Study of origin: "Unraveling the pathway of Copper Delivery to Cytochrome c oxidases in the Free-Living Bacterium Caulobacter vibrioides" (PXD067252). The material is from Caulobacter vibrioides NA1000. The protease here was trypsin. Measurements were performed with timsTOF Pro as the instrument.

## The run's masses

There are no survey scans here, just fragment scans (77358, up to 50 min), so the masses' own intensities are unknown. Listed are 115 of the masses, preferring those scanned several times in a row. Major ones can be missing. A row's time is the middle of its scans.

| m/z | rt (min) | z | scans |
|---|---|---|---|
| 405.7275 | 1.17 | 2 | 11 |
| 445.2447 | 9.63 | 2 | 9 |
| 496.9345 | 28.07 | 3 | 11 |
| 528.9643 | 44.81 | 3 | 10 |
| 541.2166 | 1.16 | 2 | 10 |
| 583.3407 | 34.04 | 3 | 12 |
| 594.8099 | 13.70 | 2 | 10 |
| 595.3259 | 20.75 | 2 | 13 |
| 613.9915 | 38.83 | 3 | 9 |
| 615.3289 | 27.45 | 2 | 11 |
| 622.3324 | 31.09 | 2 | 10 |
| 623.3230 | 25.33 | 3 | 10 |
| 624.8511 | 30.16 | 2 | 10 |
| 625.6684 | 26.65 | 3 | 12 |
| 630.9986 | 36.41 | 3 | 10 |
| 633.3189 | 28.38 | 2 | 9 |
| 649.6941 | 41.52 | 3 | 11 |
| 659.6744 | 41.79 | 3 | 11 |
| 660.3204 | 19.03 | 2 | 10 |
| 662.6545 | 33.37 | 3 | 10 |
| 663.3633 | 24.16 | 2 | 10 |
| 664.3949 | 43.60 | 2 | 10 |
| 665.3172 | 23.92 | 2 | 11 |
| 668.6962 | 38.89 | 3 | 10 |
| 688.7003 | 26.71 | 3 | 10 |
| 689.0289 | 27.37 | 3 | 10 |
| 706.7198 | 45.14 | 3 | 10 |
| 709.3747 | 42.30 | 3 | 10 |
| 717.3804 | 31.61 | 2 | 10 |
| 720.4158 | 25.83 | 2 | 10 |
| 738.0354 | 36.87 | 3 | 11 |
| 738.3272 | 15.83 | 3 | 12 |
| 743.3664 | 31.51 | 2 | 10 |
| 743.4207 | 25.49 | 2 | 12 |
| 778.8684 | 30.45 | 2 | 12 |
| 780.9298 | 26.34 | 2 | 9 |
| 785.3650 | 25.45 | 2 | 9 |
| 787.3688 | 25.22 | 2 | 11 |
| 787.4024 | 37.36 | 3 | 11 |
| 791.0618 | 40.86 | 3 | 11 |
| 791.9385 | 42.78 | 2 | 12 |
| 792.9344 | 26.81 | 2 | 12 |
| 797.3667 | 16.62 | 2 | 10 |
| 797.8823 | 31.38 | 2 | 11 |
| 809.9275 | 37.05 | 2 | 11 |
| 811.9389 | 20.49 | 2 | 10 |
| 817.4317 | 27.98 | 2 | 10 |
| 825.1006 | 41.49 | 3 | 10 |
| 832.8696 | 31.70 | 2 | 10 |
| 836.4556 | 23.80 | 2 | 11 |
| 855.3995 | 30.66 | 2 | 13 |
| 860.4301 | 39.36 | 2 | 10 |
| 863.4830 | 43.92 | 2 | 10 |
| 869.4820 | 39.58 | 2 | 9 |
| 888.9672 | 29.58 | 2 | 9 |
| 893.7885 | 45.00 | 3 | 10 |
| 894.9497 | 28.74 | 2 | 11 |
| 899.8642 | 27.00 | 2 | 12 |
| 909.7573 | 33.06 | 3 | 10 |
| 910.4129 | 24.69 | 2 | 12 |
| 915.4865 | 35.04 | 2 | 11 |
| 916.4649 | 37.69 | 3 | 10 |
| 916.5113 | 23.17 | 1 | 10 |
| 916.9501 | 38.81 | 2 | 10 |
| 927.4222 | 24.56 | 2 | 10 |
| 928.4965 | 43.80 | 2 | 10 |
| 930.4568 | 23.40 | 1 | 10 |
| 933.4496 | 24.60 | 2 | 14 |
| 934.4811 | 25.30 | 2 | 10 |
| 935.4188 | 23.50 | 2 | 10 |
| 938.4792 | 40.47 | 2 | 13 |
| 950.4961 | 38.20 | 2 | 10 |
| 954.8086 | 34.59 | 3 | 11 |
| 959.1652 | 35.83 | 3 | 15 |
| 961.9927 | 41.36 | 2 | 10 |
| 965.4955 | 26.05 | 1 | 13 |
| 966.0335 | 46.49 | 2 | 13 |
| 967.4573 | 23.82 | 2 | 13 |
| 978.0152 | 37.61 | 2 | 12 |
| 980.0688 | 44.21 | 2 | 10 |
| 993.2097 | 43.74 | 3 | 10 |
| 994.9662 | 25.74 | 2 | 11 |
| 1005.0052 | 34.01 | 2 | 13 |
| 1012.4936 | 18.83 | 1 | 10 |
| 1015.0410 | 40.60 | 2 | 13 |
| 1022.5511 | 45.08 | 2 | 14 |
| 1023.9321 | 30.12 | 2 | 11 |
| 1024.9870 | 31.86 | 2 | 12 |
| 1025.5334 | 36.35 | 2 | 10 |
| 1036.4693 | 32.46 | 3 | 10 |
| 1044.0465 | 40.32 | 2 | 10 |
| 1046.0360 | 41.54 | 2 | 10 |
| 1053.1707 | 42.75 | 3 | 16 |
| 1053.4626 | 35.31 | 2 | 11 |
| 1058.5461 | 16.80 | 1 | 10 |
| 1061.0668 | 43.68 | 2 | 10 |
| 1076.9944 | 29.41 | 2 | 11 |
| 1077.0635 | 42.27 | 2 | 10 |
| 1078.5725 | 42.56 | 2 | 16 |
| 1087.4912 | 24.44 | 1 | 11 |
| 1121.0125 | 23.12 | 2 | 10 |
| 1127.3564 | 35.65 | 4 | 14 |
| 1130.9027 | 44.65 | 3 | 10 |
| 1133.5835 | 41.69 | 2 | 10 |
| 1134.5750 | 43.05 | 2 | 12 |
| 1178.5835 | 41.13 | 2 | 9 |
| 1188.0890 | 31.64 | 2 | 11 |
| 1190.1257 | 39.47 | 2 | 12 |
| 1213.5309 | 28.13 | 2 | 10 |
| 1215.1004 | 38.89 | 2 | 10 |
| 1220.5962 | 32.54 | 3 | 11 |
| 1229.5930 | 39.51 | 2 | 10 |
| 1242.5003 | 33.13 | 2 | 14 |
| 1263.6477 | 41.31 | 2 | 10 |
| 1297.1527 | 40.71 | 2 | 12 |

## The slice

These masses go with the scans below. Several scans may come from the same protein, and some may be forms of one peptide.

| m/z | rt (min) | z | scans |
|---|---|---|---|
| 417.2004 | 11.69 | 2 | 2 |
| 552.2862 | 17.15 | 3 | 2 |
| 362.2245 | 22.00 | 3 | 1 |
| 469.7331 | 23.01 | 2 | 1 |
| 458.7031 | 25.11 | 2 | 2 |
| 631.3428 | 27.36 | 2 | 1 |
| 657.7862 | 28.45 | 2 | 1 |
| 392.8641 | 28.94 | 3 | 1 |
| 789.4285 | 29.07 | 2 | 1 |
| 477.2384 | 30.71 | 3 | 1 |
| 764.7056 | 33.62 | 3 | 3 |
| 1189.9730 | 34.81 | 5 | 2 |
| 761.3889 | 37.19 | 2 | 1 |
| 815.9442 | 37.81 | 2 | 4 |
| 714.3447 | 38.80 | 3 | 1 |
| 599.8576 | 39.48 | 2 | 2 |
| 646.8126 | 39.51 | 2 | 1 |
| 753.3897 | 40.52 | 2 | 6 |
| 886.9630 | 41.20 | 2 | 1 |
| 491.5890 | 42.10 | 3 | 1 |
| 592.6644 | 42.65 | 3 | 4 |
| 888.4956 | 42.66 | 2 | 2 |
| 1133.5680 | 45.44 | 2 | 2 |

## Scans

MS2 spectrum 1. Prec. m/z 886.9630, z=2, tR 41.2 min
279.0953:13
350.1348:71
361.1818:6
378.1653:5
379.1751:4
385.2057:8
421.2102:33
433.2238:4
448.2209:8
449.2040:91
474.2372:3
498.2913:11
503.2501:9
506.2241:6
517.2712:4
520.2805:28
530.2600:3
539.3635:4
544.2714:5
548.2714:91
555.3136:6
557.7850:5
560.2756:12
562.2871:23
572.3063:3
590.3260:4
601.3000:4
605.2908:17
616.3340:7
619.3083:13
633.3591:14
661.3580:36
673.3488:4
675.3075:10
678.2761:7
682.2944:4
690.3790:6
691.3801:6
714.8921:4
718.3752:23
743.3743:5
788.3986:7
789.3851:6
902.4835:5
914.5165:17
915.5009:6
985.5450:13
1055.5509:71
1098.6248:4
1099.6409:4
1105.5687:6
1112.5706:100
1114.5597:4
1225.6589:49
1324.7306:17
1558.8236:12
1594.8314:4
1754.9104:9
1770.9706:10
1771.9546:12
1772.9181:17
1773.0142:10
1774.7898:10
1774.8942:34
Interpreted peaks: 350.1348 [b3], 361.1818 [y3], 378.1653 [internal YDV], 421.2102 [a4], 449.2040 [b4], 520.2805 [a5], 530.2600 [b5-H2O], 548.2714 [b5], 560.2756 [y5], 633.3591 [a6], 661.3580 [b6], 675.3075 [y6], 690.3790 [a7], 718.3752 [b7], 788.3986 [y7], 985.5450 [b10], 1055.5509 [y10], 1098.6248 [b11], 1112.5706 [y11], 1225.6589 [y12], 1324.7306 [y13], 1772.9181 [parent]
Call: AYDVVIGPGLLDQAGER
Match confidence: almost certain
From: 3-dehydroquinate synthase (aroB, B8H332)

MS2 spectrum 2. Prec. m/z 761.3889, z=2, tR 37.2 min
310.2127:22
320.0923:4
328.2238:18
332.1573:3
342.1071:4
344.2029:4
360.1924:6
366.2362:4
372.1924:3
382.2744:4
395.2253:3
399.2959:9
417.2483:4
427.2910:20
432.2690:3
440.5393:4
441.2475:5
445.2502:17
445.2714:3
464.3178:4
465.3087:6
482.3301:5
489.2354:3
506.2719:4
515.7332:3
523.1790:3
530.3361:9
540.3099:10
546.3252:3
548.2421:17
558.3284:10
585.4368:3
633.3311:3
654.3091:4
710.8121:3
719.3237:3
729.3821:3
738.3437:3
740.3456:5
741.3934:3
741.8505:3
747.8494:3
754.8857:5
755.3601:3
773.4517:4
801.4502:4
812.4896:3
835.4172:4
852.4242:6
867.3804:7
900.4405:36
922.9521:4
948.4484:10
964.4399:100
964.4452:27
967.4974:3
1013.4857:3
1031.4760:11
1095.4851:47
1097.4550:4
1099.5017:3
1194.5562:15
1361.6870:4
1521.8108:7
Interpreted peaks: 310.2127 [b3-H2O], 328.2238 [b3], 399.2959 [a4], 417.2483 [y3], 427.2910 [b4], 445.2502 [internal TLVM], 530.3361 [a5], 548.2421 [y9++], 558.3284 [b5], 654.3091 [y11++], 729.3821 [parent-CH4SO++], 738.3437 [y6], 867.3804 [y7], 900.4405 [y8-CH4SO], 964.4399 [y8], 1031.4760 [y9-CH4SO], 1095.4851 [y9], 1194.5562 [y10]
Call: LTLVMPESM[Oxidation]SIER
Match confidence: almost certain
From: cysteine synthase (CCNA_03740, A0A0H3CE62)

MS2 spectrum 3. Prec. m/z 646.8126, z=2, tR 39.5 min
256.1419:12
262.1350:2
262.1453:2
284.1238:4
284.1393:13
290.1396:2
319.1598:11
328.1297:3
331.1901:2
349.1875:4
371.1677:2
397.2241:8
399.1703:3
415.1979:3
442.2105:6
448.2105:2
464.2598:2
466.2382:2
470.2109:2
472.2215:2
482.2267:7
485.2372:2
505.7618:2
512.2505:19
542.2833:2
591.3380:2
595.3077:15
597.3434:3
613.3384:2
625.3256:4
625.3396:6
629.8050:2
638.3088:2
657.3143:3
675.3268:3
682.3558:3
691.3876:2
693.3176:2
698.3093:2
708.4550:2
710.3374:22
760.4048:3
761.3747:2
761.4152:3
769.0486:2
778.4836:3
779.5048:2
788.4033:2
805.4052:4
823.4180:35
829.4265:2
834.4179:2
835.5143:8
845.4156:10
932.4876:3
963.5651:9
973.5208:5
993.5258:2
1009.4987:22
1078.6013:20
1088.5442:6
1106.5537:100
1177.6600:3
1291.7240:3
Interpreted peaks: 256.1419 [internal PW-CO], 262.1350 [y2], 284.1238 [b3], 284.1393 [internal PW], 319.1598 [y3], 349.1875 [internal YGK], 397.2241 [internal PWL], 415.1979 [internal WLD], 442.2105 [a4], 470.2109 [b4], 482.2267 [y4], 512.2505 [internal DPWL], 595.3077 [y5], 638.3088 [parent-NH3++], 693.3176 [y6-NH3], 698.3093 [b6], 710.3374 [y6], 805.4052 [y7-H2O], 823.4180 [y7], 1009.4987 [y8], 1088.5442 [y9-H2O], 1106.5537 [y9]
Call: ADPWLDLYGKD
Match confidence: almost certain
From: Zinc dependent phospholipase C/S1-P1 nuclease-family protein (CCNA_01183, A0A0H3C6P5)

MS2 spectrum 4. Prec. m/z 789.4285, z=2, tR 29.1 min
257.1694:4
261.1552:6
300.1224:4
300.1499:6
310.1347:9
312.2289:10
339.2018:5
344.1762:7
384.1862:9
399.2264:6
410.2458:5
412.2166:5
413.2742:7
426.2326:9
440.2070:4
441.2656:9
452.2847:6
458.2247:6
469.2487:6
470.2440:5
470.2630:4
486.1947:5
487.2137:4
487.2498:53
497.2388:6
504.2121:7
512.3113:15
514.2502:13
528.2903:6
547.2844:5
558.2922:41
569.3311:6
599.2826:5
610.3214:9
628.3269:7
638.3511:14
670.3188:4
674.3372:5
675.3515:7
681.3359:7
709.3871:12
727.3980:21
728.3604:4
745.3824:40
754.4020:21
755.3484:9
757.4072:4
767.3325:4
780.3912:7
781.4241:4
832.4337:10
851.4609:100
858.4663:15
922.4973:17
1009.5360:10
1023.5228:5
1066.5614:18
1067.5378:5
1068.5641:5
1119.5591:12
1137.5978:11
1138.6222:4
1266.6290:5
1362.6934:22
Interpreted peaks: 261.1552 [y3], 312.2289 [b3], 413.2742 [a4], 426.2326 [y9++], 441.2656 [b4], 469.2487 [y5-H2O], 487.2498 [y5], 512.3113 [b5], 558.2922 [y6], 569.3311 [b6], 638.3511 [b7-H2O], 674.3372 [y15-H2O++], 709.3871 [b8-H2O], 727.3980 [b8], 754.4020 [y8], 851.4609 [y9], 922.4973 [y10], 1009.5360 [y11], 1066.5614 [y12], 1119.5591 [y13-H2O], 1137.5978 [y13], 1266.6290 [y14]
Call: VIVEAGSAPPVAPEGGK
Match confidence: almost certain
From: site-specific DNA-methyltransferase (adenine-specific) (CCNA_00656, A0A0H3C6A9)

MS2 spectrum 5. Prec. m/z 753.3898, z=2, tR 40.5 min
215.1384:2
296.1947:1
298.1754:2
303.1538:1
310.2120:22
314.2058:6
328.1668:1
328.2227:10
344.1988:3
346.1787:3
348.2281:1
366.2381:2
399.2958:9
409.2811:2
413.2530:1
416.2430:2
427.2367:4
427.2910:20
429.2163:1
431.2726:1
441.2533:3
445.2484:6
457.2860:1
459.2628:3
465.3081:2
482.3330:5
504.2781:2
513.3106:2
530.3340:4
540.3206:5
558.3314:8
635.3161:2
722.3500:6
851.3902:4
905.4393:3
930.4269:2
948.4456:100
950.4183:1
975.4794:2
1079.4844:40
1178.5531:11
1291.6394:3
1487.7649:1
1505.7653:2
Relative to scan 2, the neutral mass is about 16.00 Da lighter. Recurring here: that scan's b3, b4 and b5. Shifted by that mass: that scan's y6 to 722.3500, y7 to 851.3902, y8 to 948.4456, y9 to 1079.4844, y10 to 1178.5531.
Interpreted peaks: 215.1384 [b2], 296.1947 [internal TLV-H2O], 310.2120 [b3-H2O], 314.2058 [internal TLV], 328.1668 [internal VMP], 328.2227 [b3], 344.1988 [internal LVM], 399.2958 [a4], 409.2811 [b4-H2O], 427.2910 [b4], 441.2533 [internal LVMP], 445.2484 [internal TLVM], 504.2781 [y4], 530.3340 [a5], 540.3206 [b5-H2O], 558.3314 [b5], 635.3161 [y5], 722.3500 [y6], 851.3902 [y7], 930.4269 [y8-H2O], 948.4456 [y8], 1079.4844 [y9], 1178.5531 [y10], 1291.6394 [y11], 1505.7653 [parent]
Call: LTLVMPESMSIER
Match confidence: almost certain
From: cysteine synthase (CCNA_03740, A0A0H3CE62)

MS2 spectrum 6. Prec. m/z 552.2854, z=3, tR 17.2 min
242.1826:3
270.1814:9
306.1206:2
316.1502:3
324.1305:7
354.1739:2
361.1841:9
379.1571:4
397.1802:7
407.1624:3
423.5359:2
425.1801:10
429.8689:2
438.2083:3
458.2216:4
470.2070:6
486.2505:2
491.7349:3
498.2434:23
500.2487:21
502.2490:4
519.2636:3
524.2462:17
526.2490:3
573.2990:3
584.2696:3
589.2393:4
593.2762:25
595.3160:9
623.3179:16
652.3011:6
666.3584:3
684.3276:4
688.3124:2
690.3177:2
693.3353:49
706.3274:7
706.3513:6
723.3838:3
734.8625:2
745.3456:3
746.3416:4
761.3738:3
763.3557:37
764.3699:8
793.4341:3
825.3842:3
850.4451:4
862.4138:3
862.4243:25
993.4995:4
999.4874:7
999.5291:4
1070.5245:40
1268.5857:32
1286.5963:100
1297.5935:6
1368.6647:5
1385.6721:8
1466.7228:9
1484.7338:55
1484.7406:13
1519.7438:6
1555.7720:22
Interpreted peaks: 242.1826 [a3], 270.1814 [b3], 316.1502 [internal VTD], 324.1305 [internal DAH], 361.1841 [y3], 425.1801 [internal TDAH], 491.7349 [y9-NH3++], 498.2434 [y4], 500.2487 [y9++], 519.2636 [y15+++], 584.2696 [y11-H2O++], 593.2762 [y11++], 684.3276 [y13-H2O++], 693.3353 [y13++], 706.3274 [y6], 745.3456 [y7-H2O], 746.3416 [y7-NH3], 763.3557 [y7], 793.4341 [b8], 862.4243 [y8], 999.4874 [y9], 1070.5245 [y10], 1268.5857 [y12-H2O], 1286.5963 [y12], 1368.6647 [y13-NH3], 1385.6721 [y13], 1466.7228 [y14-H2O], 1484.7338 [y14], 1555.7720 [y15]
Call: VAVVTDAHVGAHHGER
Match confidence: almost certain
From: 3-dehydroquinate synthase (aroB, B8H332)

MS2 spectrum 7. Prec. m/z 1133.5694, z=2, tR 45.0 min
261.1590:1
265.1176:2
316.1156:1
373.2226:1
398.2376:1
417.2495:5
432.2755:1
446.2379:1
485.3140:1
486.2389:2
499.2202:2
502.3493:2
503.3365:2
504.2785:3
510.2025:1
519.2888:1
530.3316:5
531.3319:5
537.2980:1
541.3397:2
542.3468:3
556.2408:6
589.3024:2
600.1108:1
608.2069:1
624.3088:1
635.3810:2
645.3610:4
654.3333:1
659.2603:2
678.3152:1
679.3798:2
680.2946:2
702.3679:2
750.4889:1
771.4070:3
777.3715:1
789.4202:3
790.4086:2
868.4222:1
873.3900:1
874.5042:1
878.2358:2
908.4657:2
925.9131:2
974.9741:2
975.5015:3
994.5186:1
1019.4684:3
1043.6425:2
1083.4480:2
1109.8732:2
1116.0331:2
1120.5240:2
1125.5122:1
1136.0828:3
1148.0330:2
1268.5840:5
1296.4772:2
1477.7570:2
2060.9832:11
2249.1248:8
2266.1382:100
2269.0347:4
Interpreted peaks: 417.2495 [b4], 504.2785 [y4], 530.3316 [b5], 645.3610 [b6], 771.4070 [b8-H2O], 777.3715 [y7], 789.4202 [b8], 974.9741 [y20++], 1019.4684 [y11], 1120.5240 [y12], 1477.7570 [y15], 2266.1382 [parent]
Call: FGIVLN[Deamidated]GSPLFTGGAGSGESEIR
Match confidence: highly likely
From: site-specific DNA-methyltransferase (adenine-specific) (CCNA_00656, A0A0H3C6A9)

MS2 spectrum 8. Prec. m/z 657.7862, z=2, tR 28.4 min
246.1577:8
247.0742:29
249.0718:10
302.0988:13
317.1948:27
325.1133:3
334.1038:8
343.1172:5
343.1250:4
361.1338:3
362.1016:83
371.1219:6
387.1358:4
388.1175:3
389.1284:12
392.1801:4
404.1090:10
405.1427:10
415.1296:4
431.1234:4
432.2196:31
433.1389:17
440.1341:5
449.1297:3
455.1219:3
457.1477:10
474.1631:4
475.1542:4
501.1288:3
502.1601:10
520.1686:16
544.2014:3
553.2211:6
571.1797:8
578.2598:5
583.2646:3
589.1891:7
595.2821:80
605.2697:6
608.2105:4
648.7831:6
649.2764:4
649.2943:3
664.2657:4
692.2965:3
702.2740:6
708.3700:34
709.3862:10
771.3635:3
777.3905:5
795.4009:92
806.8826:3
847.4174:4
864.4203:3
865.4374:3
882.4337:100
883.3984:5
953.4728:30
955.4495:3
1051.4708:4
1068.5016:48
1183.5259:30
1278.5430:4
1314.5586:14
Interpreted peaks: 246.1577 [y2], 247.0742 [b2], 302.0988 [internal DDA], 317.1948 [y3], 334.1038 [a3], 361.1338 [internal DASS], 362.1016 [b3], 389.1284 [internal DDAS], 392.1801 [internal LYD], 405.1427 [a4], 415.1296 [b4-H2O], 432.2196 [y4], 433.1389 [b4], 502.1601 [b5-H2O], 520.1686 [b5], 578.2598 [y5-NH3], 583.2646 [y11-H2O++], 589.1891 [b6-H2O], 595.2821 [y5], 648.7831 [parent-H2O++], 649.2764 [parent-NH3++], 702.2740 [b7-H2O], 708.3700 [y6], 777.3905 [y7-H2O], 795.4009 [y7], 864.4203 [y8-H2O], 882.4337 [y8], 953.4728 [y9], 1051.4708 [y10-NH3], 1068.5016 [y10], 1183.5259 [y11], 1314.5586 [parent]
Call: MDDASSLYDAAR
Match confidence: almost certain
From: cysteine synthase (CCNA_03740, A0A0H3CE62)

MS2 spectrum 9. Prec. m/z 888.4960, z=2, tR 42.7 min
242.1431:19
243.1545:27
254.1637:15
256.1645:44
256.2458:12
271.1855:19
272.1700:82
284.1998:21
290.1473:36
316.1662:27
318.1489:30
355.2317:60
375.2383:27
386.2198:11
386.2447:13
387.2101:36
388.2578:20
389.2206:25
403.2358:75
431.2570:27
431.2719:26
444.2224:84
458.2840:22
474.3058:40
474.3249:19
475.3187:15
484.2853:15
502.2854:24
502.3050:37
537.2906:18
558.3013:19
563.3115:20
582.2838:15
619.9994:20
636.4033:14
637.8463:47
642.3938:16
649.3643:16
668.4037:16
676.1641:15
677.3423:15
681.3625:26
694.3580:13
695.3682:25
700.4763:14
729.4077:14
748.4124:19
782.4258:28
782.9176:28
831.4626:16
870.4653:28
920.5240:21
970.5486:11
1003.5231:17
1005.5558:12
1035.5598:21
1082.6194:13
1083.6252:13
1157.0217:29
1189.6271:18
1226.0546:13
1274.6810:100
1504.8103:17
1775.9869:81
Interpreted peaks: 256.1645 [internal LAA], 272.1700 [y2], 284.1998 [b3], 290.1473 [internal AAF], 316.1662 [internal AFP], 355.2317 [b4], 403.2358 [internal LAAF], 444.2224 [y4], 474.3058 [a5], 484.2853 [b5-H2O], 502.3050 [b5], 637.8463 [y12++], 677.3423 [y6-NH3], 694.3580 [y6], 782.4258 [y15++], 920.5240 [y8], 1035.5598 [y9], 1082.6194 [b11], 1083.6252 [b11 13C], 1274.6810 [y12], 1504.8103 [b15]
Call: VLAAFPAADLIIHGDPR
Match confidence: almost certain
From: Cation efflux family transporter (CCNA_03756, A0A0H3CFU7)

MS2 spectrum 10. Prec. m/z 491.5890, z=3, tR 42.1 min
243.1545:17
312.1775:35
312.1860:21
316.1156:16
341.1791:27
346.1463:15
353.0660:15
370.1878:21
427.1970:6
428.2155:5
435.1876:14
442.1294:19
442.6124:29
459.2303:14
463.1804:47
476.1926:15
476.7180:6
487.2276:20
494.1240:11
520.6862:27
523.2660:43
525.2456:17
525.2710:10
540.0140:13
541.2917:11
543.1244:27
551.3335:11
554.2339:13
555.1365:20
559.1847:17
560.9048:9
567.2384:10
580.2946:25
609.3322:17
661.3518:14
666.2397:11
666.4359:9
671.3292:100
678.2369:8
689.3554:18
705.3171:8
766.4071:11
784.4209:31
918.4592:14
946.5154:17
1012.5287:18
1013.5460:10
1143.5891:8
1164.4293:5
Interpreted peaks: 312.1775 [y2], 427.1970 [y3], 463.1804 [internal AEFD], 523.2660 [y4-NH3], 580.2946 [y9++], 661.3518 [a6], 671.3292 [y5], 689.3554 [b6], 766.4071 [y6-H2O], 784.4209 [y6], 1012.5287 [y8], 1143.5891 [b10-H2O]
Call: IAEFDLLMLDHR
Match confidence: almost certain
From: histidine kinase (CCNA_02409, A0A0H3C903)

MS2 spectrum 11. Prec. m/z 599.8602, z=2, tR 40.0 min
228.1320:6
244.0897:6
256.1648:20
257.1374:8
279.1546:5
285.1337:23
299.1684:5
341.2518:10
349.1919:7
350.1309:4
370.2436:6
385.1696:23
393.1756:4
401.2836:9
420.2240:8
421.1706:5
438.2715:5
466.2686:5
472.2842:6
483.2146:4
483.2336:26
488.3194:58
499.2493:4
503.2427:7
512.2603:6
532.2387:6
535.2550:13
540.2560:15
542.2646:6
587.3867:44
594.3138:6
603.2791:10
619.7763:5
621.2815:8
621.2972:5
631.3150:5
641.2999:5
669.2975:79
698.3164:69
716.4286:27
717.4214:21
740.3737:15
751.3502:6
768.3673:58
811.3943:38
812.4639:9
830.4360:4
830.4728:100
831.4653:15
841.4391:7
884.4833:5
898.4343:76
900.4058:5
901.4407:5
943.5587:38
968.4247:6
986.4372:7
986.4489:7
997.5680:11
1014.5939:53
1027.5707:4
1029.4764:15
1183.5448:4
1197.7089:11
Interpreted peaks: 256.1648 [b3], 401.2836 [y3], 466.2686 [b5-NH3], 472.2842 [y8++], 488.3194 [y4], 587.3867 [y5], 716.4286 [y6], 812.4639 [y7-H2O], 830.4728 [y7], 943.5587 [y8], 997.5680 [y9-NH3], 1014.5939 [y9]
Call: ALAINEVSLLR
Match confidence: almost certain
From: NAD kinase (nadK, P58056)
Apparently also in the isolation window: HFPTGEVMSIYDAAMK (3+, m/z 599.61): 285.1337 [b2], 349.1919 [y3], 420.2240 [y4], 483.2336 [b4], 535.2550 [y5], 540.2560 [b5], 669.2975 [b6], 698.3164 [y6], 768.3673 [b7], 898.4343 [y8], 986.4372 [b9], 1029.4764 [y9]

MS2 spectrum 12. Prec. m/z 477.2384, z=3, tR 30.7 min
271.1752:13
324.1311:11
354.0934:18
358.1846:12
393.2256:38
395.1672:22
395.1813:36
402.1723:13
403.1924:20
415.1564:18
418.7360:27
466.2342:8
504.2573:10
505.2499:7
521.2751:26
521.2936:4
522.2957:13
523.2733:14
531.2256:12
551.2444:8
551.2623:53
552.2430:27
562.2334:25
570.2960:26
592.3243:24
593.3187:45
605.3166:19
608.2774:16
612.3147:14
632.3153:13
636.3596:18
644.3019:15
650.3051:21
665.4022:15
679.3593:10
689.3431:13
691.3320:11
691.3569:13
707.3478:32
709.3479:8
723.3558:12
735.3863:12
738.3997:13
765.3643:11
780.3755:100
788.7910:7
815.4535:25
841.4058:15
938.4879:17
Interpreted peaks: 324.1311 [b3], 393.2256 [y3], 395.1672 [b4], 504.2573 [y4-NH3], 521.2751 [y4], 551.2623 [b6], 592.3243 [y5], 632.3153 [b7-H2O], 689.3431 [b8-H2O], 707.3478 [b8], 723.3558 [y6], 780.3755 [y7]
Call: HGEAVGVGMAQAFR
Match confidence: almost certain
From: 3-dehydroquinate synthase (aroB, B8H332)

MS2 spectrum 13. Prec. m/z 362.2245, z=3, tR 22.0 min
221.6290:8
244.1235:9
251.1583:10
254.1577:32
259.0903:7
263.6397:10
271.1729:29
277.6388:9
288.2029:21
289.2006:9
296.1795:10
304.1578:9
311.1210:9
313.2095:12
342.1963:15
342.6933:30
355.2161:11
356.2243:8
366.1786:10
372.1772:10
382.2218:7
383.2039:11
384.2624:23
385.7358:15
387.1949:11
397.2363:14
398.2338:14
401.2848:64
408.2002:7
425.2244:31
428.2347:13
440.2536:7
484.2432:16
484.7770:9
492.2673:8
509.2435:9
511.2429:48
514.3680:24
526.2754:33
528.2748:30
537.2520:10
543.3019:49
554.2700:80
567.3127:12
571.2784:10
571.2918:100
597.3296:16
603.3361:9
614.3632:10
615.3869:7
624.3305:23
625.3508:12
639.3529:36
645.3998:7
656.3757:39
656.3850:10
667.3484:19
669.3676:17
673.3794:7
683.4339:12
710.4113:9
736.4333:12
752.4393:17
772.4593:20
Interpreted peaks: 221.6290 [b3++], 259.0903 [internal EE], 271.1729 [y2-NH3], 277.6388 [b4-NH3++], 288.2029 [y2], 296.1795 [b2-NH3], 313.2095 [b2], 342.6933 [b5++], 356.2243 [parent-H2O+++], 372.1772 [internal EEL], 384.2624 [y3-NH3], 401.2848 [y3], 425.2244 [b3-NH3], 514.3680 [y4], 528.2748 [internal REEL], 543.3019 [a4], 554.2700 [b4-NH3], 571.2918 [b4], 667.3484 [b5-NH3], 772.4593 [y6]
Call: RREELLLR
Match confidence: almost certain
From: Zinc dependent phospholipase C/S1-P1 nuclease-family protein (CCNA_01183, A0A0H3C6P5)

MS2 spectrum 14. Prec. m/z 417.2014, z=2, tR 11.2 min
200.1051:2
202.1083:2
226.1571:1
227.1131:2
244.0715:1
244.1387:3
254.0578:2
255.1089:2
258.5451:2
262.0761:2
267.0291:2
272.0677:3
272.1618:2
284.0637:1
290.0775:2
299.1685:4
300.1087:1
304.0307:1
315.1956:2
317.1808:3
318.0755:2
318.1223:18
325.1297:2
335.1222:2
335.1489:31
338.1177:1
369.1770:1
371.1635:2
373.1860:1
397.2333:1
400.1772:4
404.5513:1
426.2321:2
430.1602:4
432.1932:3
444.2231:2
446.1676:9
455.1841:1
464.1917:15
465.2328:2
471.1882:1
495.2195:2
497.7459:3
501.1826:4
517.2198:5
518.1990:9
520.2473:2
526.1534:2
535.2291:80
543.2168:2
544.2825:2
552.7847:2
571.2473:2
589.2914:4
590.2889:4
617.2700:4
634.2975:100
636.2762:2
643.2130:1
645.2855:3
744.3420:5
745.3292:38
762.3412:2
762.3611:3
Interpreted peaks: 200.1051 [b2], 299.1685 [b3], 318.1223 [y2-NH3], 335.1489 [y2], 464.1917 [y3], 517.2198 [y4-H2O], 518.1990 [y4-NH3], 535.2291 [y4], 617.2700 [y5-NH3], 634.2975 [y5], 744.3420 [y6-H2O], 745.3292 [y6-NH3], 762.3611 [y6]
Call: AQVAEC[Carbamidomethyl]R
Match confidence: almost certain
From: PKHD-type hydroxylase CC_0027 (CC_0027, Q9AC39)

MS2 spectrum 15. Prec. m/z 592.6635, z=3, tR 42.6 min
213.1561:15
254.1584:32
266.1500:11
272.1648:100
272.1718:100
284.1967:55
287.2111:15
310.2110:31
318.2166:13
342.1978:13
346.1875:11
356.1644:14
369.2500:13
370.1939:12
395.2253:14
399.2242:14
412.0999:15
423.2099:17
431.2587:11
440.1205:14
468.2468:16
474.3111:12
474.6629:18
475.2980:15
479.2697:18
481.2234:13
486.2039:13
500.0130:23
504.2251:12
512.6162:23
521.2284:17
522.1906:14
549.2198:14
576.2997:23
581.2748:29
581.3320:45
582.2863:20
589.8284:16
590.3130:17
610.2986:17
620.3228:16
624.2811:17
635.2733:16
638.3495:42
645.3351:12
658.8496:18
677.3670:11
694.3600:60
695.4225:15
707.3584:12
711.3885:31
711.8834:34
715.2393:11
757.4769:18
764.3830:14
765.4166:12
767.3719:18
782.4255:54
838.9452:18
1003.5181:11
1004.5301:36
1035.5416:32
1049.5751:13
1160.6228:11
The same neutral mass as scan 9, in a different charge state and at about the same time. Recurring here: scan 9's b3, y2, y6, y9 and y15++.
Interpreted peaks: 213.1561 [b2], 254.1584 [y2-H2O], 272.1718 [y2], 284.1967 [b3], 342.1978 [internal DLI], 395.2253 [y7-H2O++], 468.2468 [internal PAADL], 581.2748 [y5], 694.3600 [y6], 711.3885 [y13++], 782.4255 [y15++], 838.9452 [y16++], 1035.5416 [y9], 1160.6228 [y11-NH3]
Call: VLAAFPAADLIIHGDPR
Match confidence: almost certain
From: Cation efflux family transporter (CCNA_03756, A0A0H3CFU7)

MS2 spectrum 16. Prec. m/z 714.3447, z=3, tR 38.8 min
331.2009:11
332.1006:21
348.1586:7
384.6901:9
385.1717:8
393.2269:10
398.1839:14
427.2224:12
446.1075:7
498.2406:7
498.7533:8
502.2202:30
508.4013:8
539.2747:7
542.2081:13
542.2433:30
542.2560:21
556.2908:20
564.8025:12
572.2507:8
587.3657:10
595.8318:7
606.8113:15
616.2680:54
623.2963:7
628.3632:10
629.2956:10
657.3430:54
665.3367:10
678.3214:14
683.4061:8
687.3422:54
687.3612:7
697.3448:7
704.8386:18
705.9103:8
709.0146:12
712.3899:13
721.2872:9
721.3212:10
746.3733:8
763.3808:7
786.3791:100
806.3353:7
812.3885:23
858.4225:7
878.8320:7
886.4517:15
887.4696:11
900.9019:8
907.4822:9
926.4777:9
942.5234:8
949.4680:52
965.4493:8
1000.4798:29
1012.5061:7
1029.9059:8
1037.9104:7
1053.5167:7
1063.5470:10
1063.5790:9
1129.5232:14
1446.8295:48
Interpreted peaks: 384.6901 [y6-H2O++], 393.2269 [y3], 398.1839 [b7-NH3++], 427.2224 [internal PLSE], 498.2406 [b9-NH3++], 502.2202 [b4], 542.2433 [internal PLSED], 556.2908 [y4], 616.2680 [b5], 657.3430 [y5], 678.3214 [b12++], 704.8386 [y12-H2O++], 763.3808 [y13++], 786.3791 [y6], 812.3885 [b7], 1000.4798 [y8], 1012.5061 [b9], 1129.5232 [y9]
Call: RDTENVPLSEDVETYFAR
Match confidence: almost certain
From: site-specific DNA-methyltransferase (adenine-specific) (CCNA_00656, A0A0H3C6A9)

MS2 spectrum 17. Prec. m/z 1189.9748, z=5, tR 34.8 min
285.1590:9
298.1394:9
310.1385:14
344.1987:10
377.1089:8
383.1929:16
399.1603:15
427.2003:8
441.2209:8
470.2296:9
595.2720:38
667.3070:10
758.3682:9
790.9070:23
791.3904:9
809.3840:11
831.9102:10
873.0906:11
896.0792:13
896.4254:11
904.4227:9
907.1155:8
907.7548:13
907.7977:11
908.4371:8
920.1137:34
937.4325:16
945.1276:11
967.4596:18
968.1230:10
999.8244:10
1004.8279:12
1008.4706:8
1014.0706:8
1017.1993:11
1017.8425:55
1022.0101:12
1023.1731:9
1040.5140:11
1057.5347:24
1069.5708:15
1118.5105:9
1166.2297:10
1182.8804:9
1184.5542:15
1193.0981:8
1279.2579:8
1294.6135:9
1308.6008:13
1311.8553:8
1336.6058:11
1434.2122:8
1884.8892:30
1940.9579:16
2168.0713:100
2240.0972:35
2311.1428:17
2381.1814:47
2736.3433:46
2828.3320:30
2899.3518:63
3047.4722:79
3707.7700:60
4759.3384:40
Interpreted peaks: none made
Call: not identified

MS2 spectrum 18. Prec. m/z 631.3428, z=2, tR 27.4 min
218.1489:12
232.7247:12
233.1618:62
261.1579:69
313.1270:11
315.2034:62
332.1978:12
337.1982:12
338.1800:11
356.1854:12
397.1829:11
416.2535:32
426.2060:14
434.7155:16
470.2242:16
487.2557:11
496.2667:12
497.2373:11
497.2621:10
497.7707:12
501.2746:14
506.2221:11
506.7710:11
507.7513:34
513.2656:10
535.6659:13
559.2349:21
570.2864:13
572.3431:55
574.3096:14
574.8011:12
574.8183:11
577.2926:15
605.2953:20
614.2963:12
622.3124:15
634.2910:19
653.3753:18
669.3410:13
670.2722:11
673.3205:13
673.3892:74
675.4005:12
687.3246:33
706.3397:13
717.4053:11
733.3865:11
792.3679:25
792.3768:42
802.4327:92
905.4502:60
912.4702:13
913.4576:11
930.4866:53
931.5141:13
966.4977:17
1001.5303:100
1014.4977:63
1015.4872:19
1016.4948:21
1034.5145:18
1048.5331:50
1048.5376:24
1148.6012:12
Interpreted peaks: 218.1489 [y2], 233.1618 [a2], 261.1579 [b2], 315.2034 [y3], 332.1978 [b3], 337.1982 [y7++], 416.2535 [y4], 501.2746 [y10++], 572.3431 [y6], 574.8011 [y11++], 673.3205 [b6-NH3], 673.3892 [y7], 802.4327 [y8], 912.4702 [y9-H2O], 913.4576 [y9-NH3], 930.4866 [y9], 1001.5303 [y10], 1148.6012 [y11]
Call: LFAQETGVTPAK
Match confidence: almost certain
From: AraC-family transcriptional regulator (CCNA_03054, A0A0H3CC52)

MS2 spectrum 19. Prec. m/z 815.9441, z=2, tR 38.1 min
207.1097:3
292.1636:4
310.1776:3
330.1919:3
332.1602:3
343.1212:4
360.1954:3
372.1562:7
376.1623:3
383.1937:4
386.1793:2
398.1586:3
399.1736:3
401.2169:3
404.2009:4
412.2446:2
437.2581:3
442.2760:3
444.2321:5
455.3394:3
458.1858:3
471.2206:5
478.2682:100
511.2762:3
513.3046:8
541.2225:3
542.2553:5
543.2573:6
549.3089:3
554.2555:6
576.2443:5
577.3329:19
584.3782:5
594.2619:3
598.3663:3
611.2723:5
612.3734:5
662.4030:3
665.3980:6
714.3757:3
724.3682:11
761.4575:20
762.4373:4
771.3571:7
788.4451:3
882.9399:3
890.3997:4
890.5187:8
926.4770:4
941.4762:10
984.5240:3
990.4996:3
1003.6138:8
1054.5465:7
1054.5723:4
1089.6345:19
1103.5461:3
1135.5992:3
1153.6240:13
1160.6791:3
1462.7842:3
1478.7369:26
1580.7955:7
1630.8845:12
Interpreted peaks: 292.1636 [y2-H2O], 310.1776 [y2], 332.1602 [internal PAY], 471.2206 [b5], 478.2682 [y4], 542.2553 [b6], 577.3329 [y5], 611.2723 [b7-H2O], 724.3682 [b8-H2O], 761.4575 [y7], 941.4762 [b10], 1054.5465 [b11], 1089.6345 [y10], 1135.5992 [b12-H2O], 1153.6240 [b12], 1160.6791 [y11], 1630.8845 [parent]
Call: AVGDQASIQALVPAYK
Match confidence: highly likely
From: Zinc dependent phospholipase C/S1-P1 nuclease-family protein (CCNA_01183, A0A0H3C6P5)

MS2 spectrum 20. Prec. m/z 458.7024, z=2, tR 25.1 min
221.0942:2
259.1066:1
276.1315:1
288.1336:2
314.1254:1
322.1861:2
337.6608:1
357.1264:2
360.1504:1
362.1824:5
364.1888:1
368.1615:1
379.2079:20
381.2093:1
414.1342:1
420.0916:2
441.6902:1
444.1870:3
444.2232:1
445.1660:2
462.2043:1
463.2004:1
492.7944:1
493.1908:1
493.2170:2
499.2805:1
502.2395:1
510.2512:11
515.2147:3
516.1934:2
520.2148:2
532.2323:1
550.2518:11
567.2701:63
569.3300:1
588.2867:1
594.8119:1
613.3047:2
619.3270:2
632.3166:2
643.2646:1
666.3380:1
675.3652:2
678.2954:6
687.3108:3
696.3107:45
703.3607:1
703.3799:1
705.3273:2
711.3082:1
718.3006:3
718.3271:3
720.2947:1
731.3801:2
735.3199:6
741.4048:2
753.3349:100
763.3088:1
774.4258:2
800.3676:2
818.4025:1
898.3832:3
Interpreted peaks: 221.0942 [b2], 322.1861 [y2], 362.1824 [y3-NH3], 368.1615 [y7-H2O++], 379.2079 [y3], 493.2170 [y4-NH3], 510.2512 [y4], 550.2518 [y5-NH3], 567.2701 [y5], 678.2954 [y6-H2O], 696.3107 [y6], 735.3199 [y7-H2O], 753.3349 [y7]
Call: YGEGMGFR
Match confidence: almost certain
From: PKHD-type hydroxylase CC_0027 (CC_0027, Q9AC39)

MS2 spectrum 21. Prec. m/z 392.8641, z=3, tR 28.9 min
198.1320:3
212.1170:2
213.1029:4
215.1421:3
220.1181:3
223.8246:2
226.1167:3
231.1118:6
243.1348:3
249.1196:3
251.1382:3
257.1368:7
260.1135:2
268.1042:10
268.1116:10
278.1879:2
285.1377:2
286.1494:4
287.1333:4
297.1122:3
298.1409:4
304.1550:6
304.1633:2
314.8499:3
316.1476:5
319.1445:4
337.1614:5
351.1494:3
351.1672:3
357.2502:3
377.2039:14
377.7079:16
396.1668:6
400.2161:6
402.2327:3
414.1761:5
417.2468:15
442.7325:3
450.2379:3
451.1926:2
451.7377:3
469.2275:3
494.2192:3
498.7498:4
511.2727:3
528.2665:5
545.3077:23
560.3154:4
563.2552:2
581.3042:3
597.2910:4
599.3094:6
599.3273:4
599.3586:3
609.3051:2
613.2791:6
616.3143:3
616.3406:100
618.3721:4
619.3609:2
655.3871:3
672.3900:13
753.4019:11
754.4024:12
Interpreted peaks: 243.1348 [internal IE], 249.1196 [a2], 285.1377 [internal FH], 286.1494 [y2-H2O], 287.1333 [y2-NH3], 304.1633 [y2], 337.1614 [internal HAQ], 377.2039 [y6++], 396.1668 [internal EFH-H2O], 400.2161 [y3-NH3], 414.1761 [internal EFH], 417.2468 [y3], 545.3077 [y4], 599.3094 [y5-NH3], 616.3406 [y5], 753.4019 [y6]
Call: FEFHAQIER
Match confidence: almost certain
From: site-specific DNA-methyltransferase (adenine-specific) (CCNA_00656, A0A0H3C6A9)

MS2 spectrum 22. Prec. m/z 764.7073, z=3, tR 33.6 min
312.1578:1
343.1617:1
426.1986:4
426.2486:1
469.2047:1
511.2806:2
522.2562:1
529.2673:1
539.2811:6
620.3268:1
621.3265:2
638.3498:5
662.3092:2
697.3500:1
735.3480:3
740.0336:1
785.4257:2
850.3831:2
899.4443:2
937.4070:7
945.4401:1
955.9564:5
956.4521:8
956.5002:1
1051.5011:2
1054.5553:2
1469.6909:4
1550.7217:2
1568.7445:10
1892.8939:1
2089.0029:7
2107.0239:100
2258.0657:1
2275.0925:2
Interpreted peaks: 312.1578 [internal PVD], 343.1617 [internal DNI], 426.1986 [internal PVDN], 426.2486 [y4], 469.2047 [y9++], 539.2811 [internal PVDNI], 620.3268 [y6], 638.3498 [internal PVDNIV], 735.3480 [y7], 850.3831 [y8], 937.4070 [y9], 955.9564 [y18++], 956.4521 [y18++ 13C], 1469.6909 [y14], 1550.7217 [y15-H2O], 1568.7445 [y15], 1892.8939 [y18-H2O], 2089.0029 [y20-H2O], 2107.0239 [y20]
Call: GQPVDNIVFGNTLSDDGHHAAK
Match confidence: highly likely
From: site-specific DNA-methyltransferase (adenine-specific) (CCNA_00656, A0A0H3C6A9)

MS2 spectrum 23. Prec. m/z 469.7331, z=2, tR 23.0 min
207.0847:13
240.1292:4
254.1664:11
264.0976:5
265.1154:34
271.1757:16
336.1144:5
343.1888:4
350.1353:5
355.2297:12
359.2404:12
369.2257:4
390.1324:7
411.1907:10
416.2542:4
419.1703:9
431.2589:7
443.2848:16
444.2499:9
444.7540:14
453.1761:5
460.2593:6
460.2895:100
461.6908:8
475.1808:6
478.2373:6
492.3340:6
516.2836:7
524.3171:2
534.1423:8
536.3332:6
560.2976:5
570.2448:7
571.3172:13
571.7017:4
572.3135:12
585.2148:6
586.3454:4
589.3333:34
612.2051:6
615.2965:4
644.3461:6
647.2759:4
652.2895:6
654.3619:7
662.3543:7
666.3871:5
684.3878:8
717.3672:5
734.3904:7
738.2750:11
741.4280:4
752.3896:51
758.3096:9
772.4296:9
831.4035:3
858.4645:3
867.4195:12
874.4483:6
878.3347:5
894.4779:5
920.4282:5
Interpreted peaks: 271.1757 [y2-NH3], 350.1353 [b3], 359.2404 [y3], 460.2895 [y4], 571.3172 [y5-H2O], 572.3135 [y5-NH3], 589.3333 [y5], 734.3904 [y6-H2O], 752.3896 [y6], 867.4195 [y7]
Call: ADYETALR
Match confidence: almost certain
From: Zinc dependent phospholipase C/S1-P1 nuclease-family protein (CCNA_01183, A0A0H3C6P5)

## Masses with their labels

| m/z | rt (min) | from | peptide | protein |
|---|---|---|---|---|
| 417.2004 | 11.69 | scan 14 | AQVAEC[Carbamidomethyl]R | CC_0027 |
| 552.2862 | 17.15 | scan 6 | VAVVTDAHVGAHHGER | aroB |
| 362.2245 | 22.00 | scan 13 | RREELLLR | Zinc dependent phospholipase C/S1-P1 nuclease-family protein (A0A0H3C6P5) |
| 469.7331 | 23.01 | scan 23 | ADYETALR | Zinc dependent phospholipase C/S1-P1 nuclease-family protein (A0A0H3C6P5) |
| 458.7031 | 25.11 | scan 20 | YGEGMGFR | CC_0027 |
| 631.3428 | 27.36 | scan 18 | LFAQETGVTPAK | AraC-family transcriptional regulator (A0A0H3CC52) |
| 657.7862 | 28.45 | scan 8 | MDDASSLYDAAR | cysteine synthase (A0A0H3CE62) |
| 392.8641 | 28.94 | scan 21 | FEFHAQIER | site-specific DNA-methyltransferase (adenine-specific) (A0A0H3C6A9) |
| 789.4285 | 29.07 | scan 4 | VIVEAGSAPPVAPEGGK | site-specific DNA-methyltransferase (adenine-specific) (A0A0H3C6A9) |
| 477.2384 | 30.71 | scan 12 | HGEAVGVGMAQAFR | aroB |
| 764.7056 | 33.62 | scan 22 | GQPVDNIVFGNTLSDDGHHAAK | site-specific DNA-methyltransferase (adenine-specific) (A0A0H3C6A9) |
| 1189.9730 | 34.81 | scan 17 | unlabelled | - |
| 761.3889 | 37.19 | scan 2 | LTLVMPESM[Oxidation]SIER | cysteine synthase (A0A0H3CE62) |
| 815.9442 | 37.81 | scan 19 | AVGDQASIQALVPAYK | Zinc dependent phospholipase C/S1-P1 nuclease-family protein (A0A0H3C6P5) |
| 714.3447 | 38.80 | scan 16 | RDTENVPLSEDVETYFAR | site-specific DNA-methyltransferase (adenine-specific) (A0A0H3C6A9) |
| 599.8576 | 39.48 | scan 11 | ALAINEVSLLR | nadK |
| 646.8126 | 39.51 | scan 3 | ADPWLDLYGKD | Zinc dependent phospholipase C/S1-P1 nuclease-family protein (A0A0H3C6P5) |
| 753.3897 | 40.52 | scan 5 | LTLVMPESMSIER | cysteine synthase (A0A0H3CE62) |
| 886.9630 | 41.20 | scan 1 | AYDVVIGPGLLDQAGER | aroB |
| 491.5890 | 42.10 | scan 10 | IAEFDLLMLDHR | histidine kinase (A0A0H3C903) |
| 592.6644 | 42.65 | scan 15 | VLAAFPAADLIIHGDPR | Cation efflux family transporter (A0A0H3CFU7) |
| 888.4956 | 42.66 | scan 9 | VLAAFPAADLIIHGDPR | Cation efflux family transporter (A0A0H3CFU7) |
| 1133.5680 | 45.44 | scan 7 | FGIVLN[Deamidated]GSPLFTGGAGSGESEIR | site-specific DNA-methyltransferase (adenine-specific) (A0A0H3C6A9) |

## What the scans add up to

- Scans 1, 6 and 12: 3 peptides of 3-dehydroquinate synthase (aroB, B8H332). These scans cover residues 13-29, 40-55 and 268-281 of its 370 residues.
- Scans 2, 5 and 8: 2 peptides of cysteine synthase (CCNA_03740, A0A0H3CE62). These scans cover residues 1-12 and 110-122 of its 328 residues.
- Scans 3, 13, 19 and 23: 4 peptides of Zinc dependent phospholipase C/S1-P1 nuclease-family protein (CCNA_01183, A0A0H3C6P5). These scans cover residues 110-117, 172-179, 230-245 and 332-342 of its 342 residues.
- Scans 4, 7, 16, 21 and 22: 5 peptides of site-specific DNA-methyltransferase (adenine-specific) (CCNA_00656, A0A0H3C6A9). These scans cover residues 116-124, 256-277, 343-365, 466-482 and 534-551 of its 611 residues.
- Scans 14 and 20: 2 peptides of PKHD-type hydroxylase CC_0027 (CC_0027, Q9AC39). These scans cover residues 12-18 and 87-94 of its 227 residues.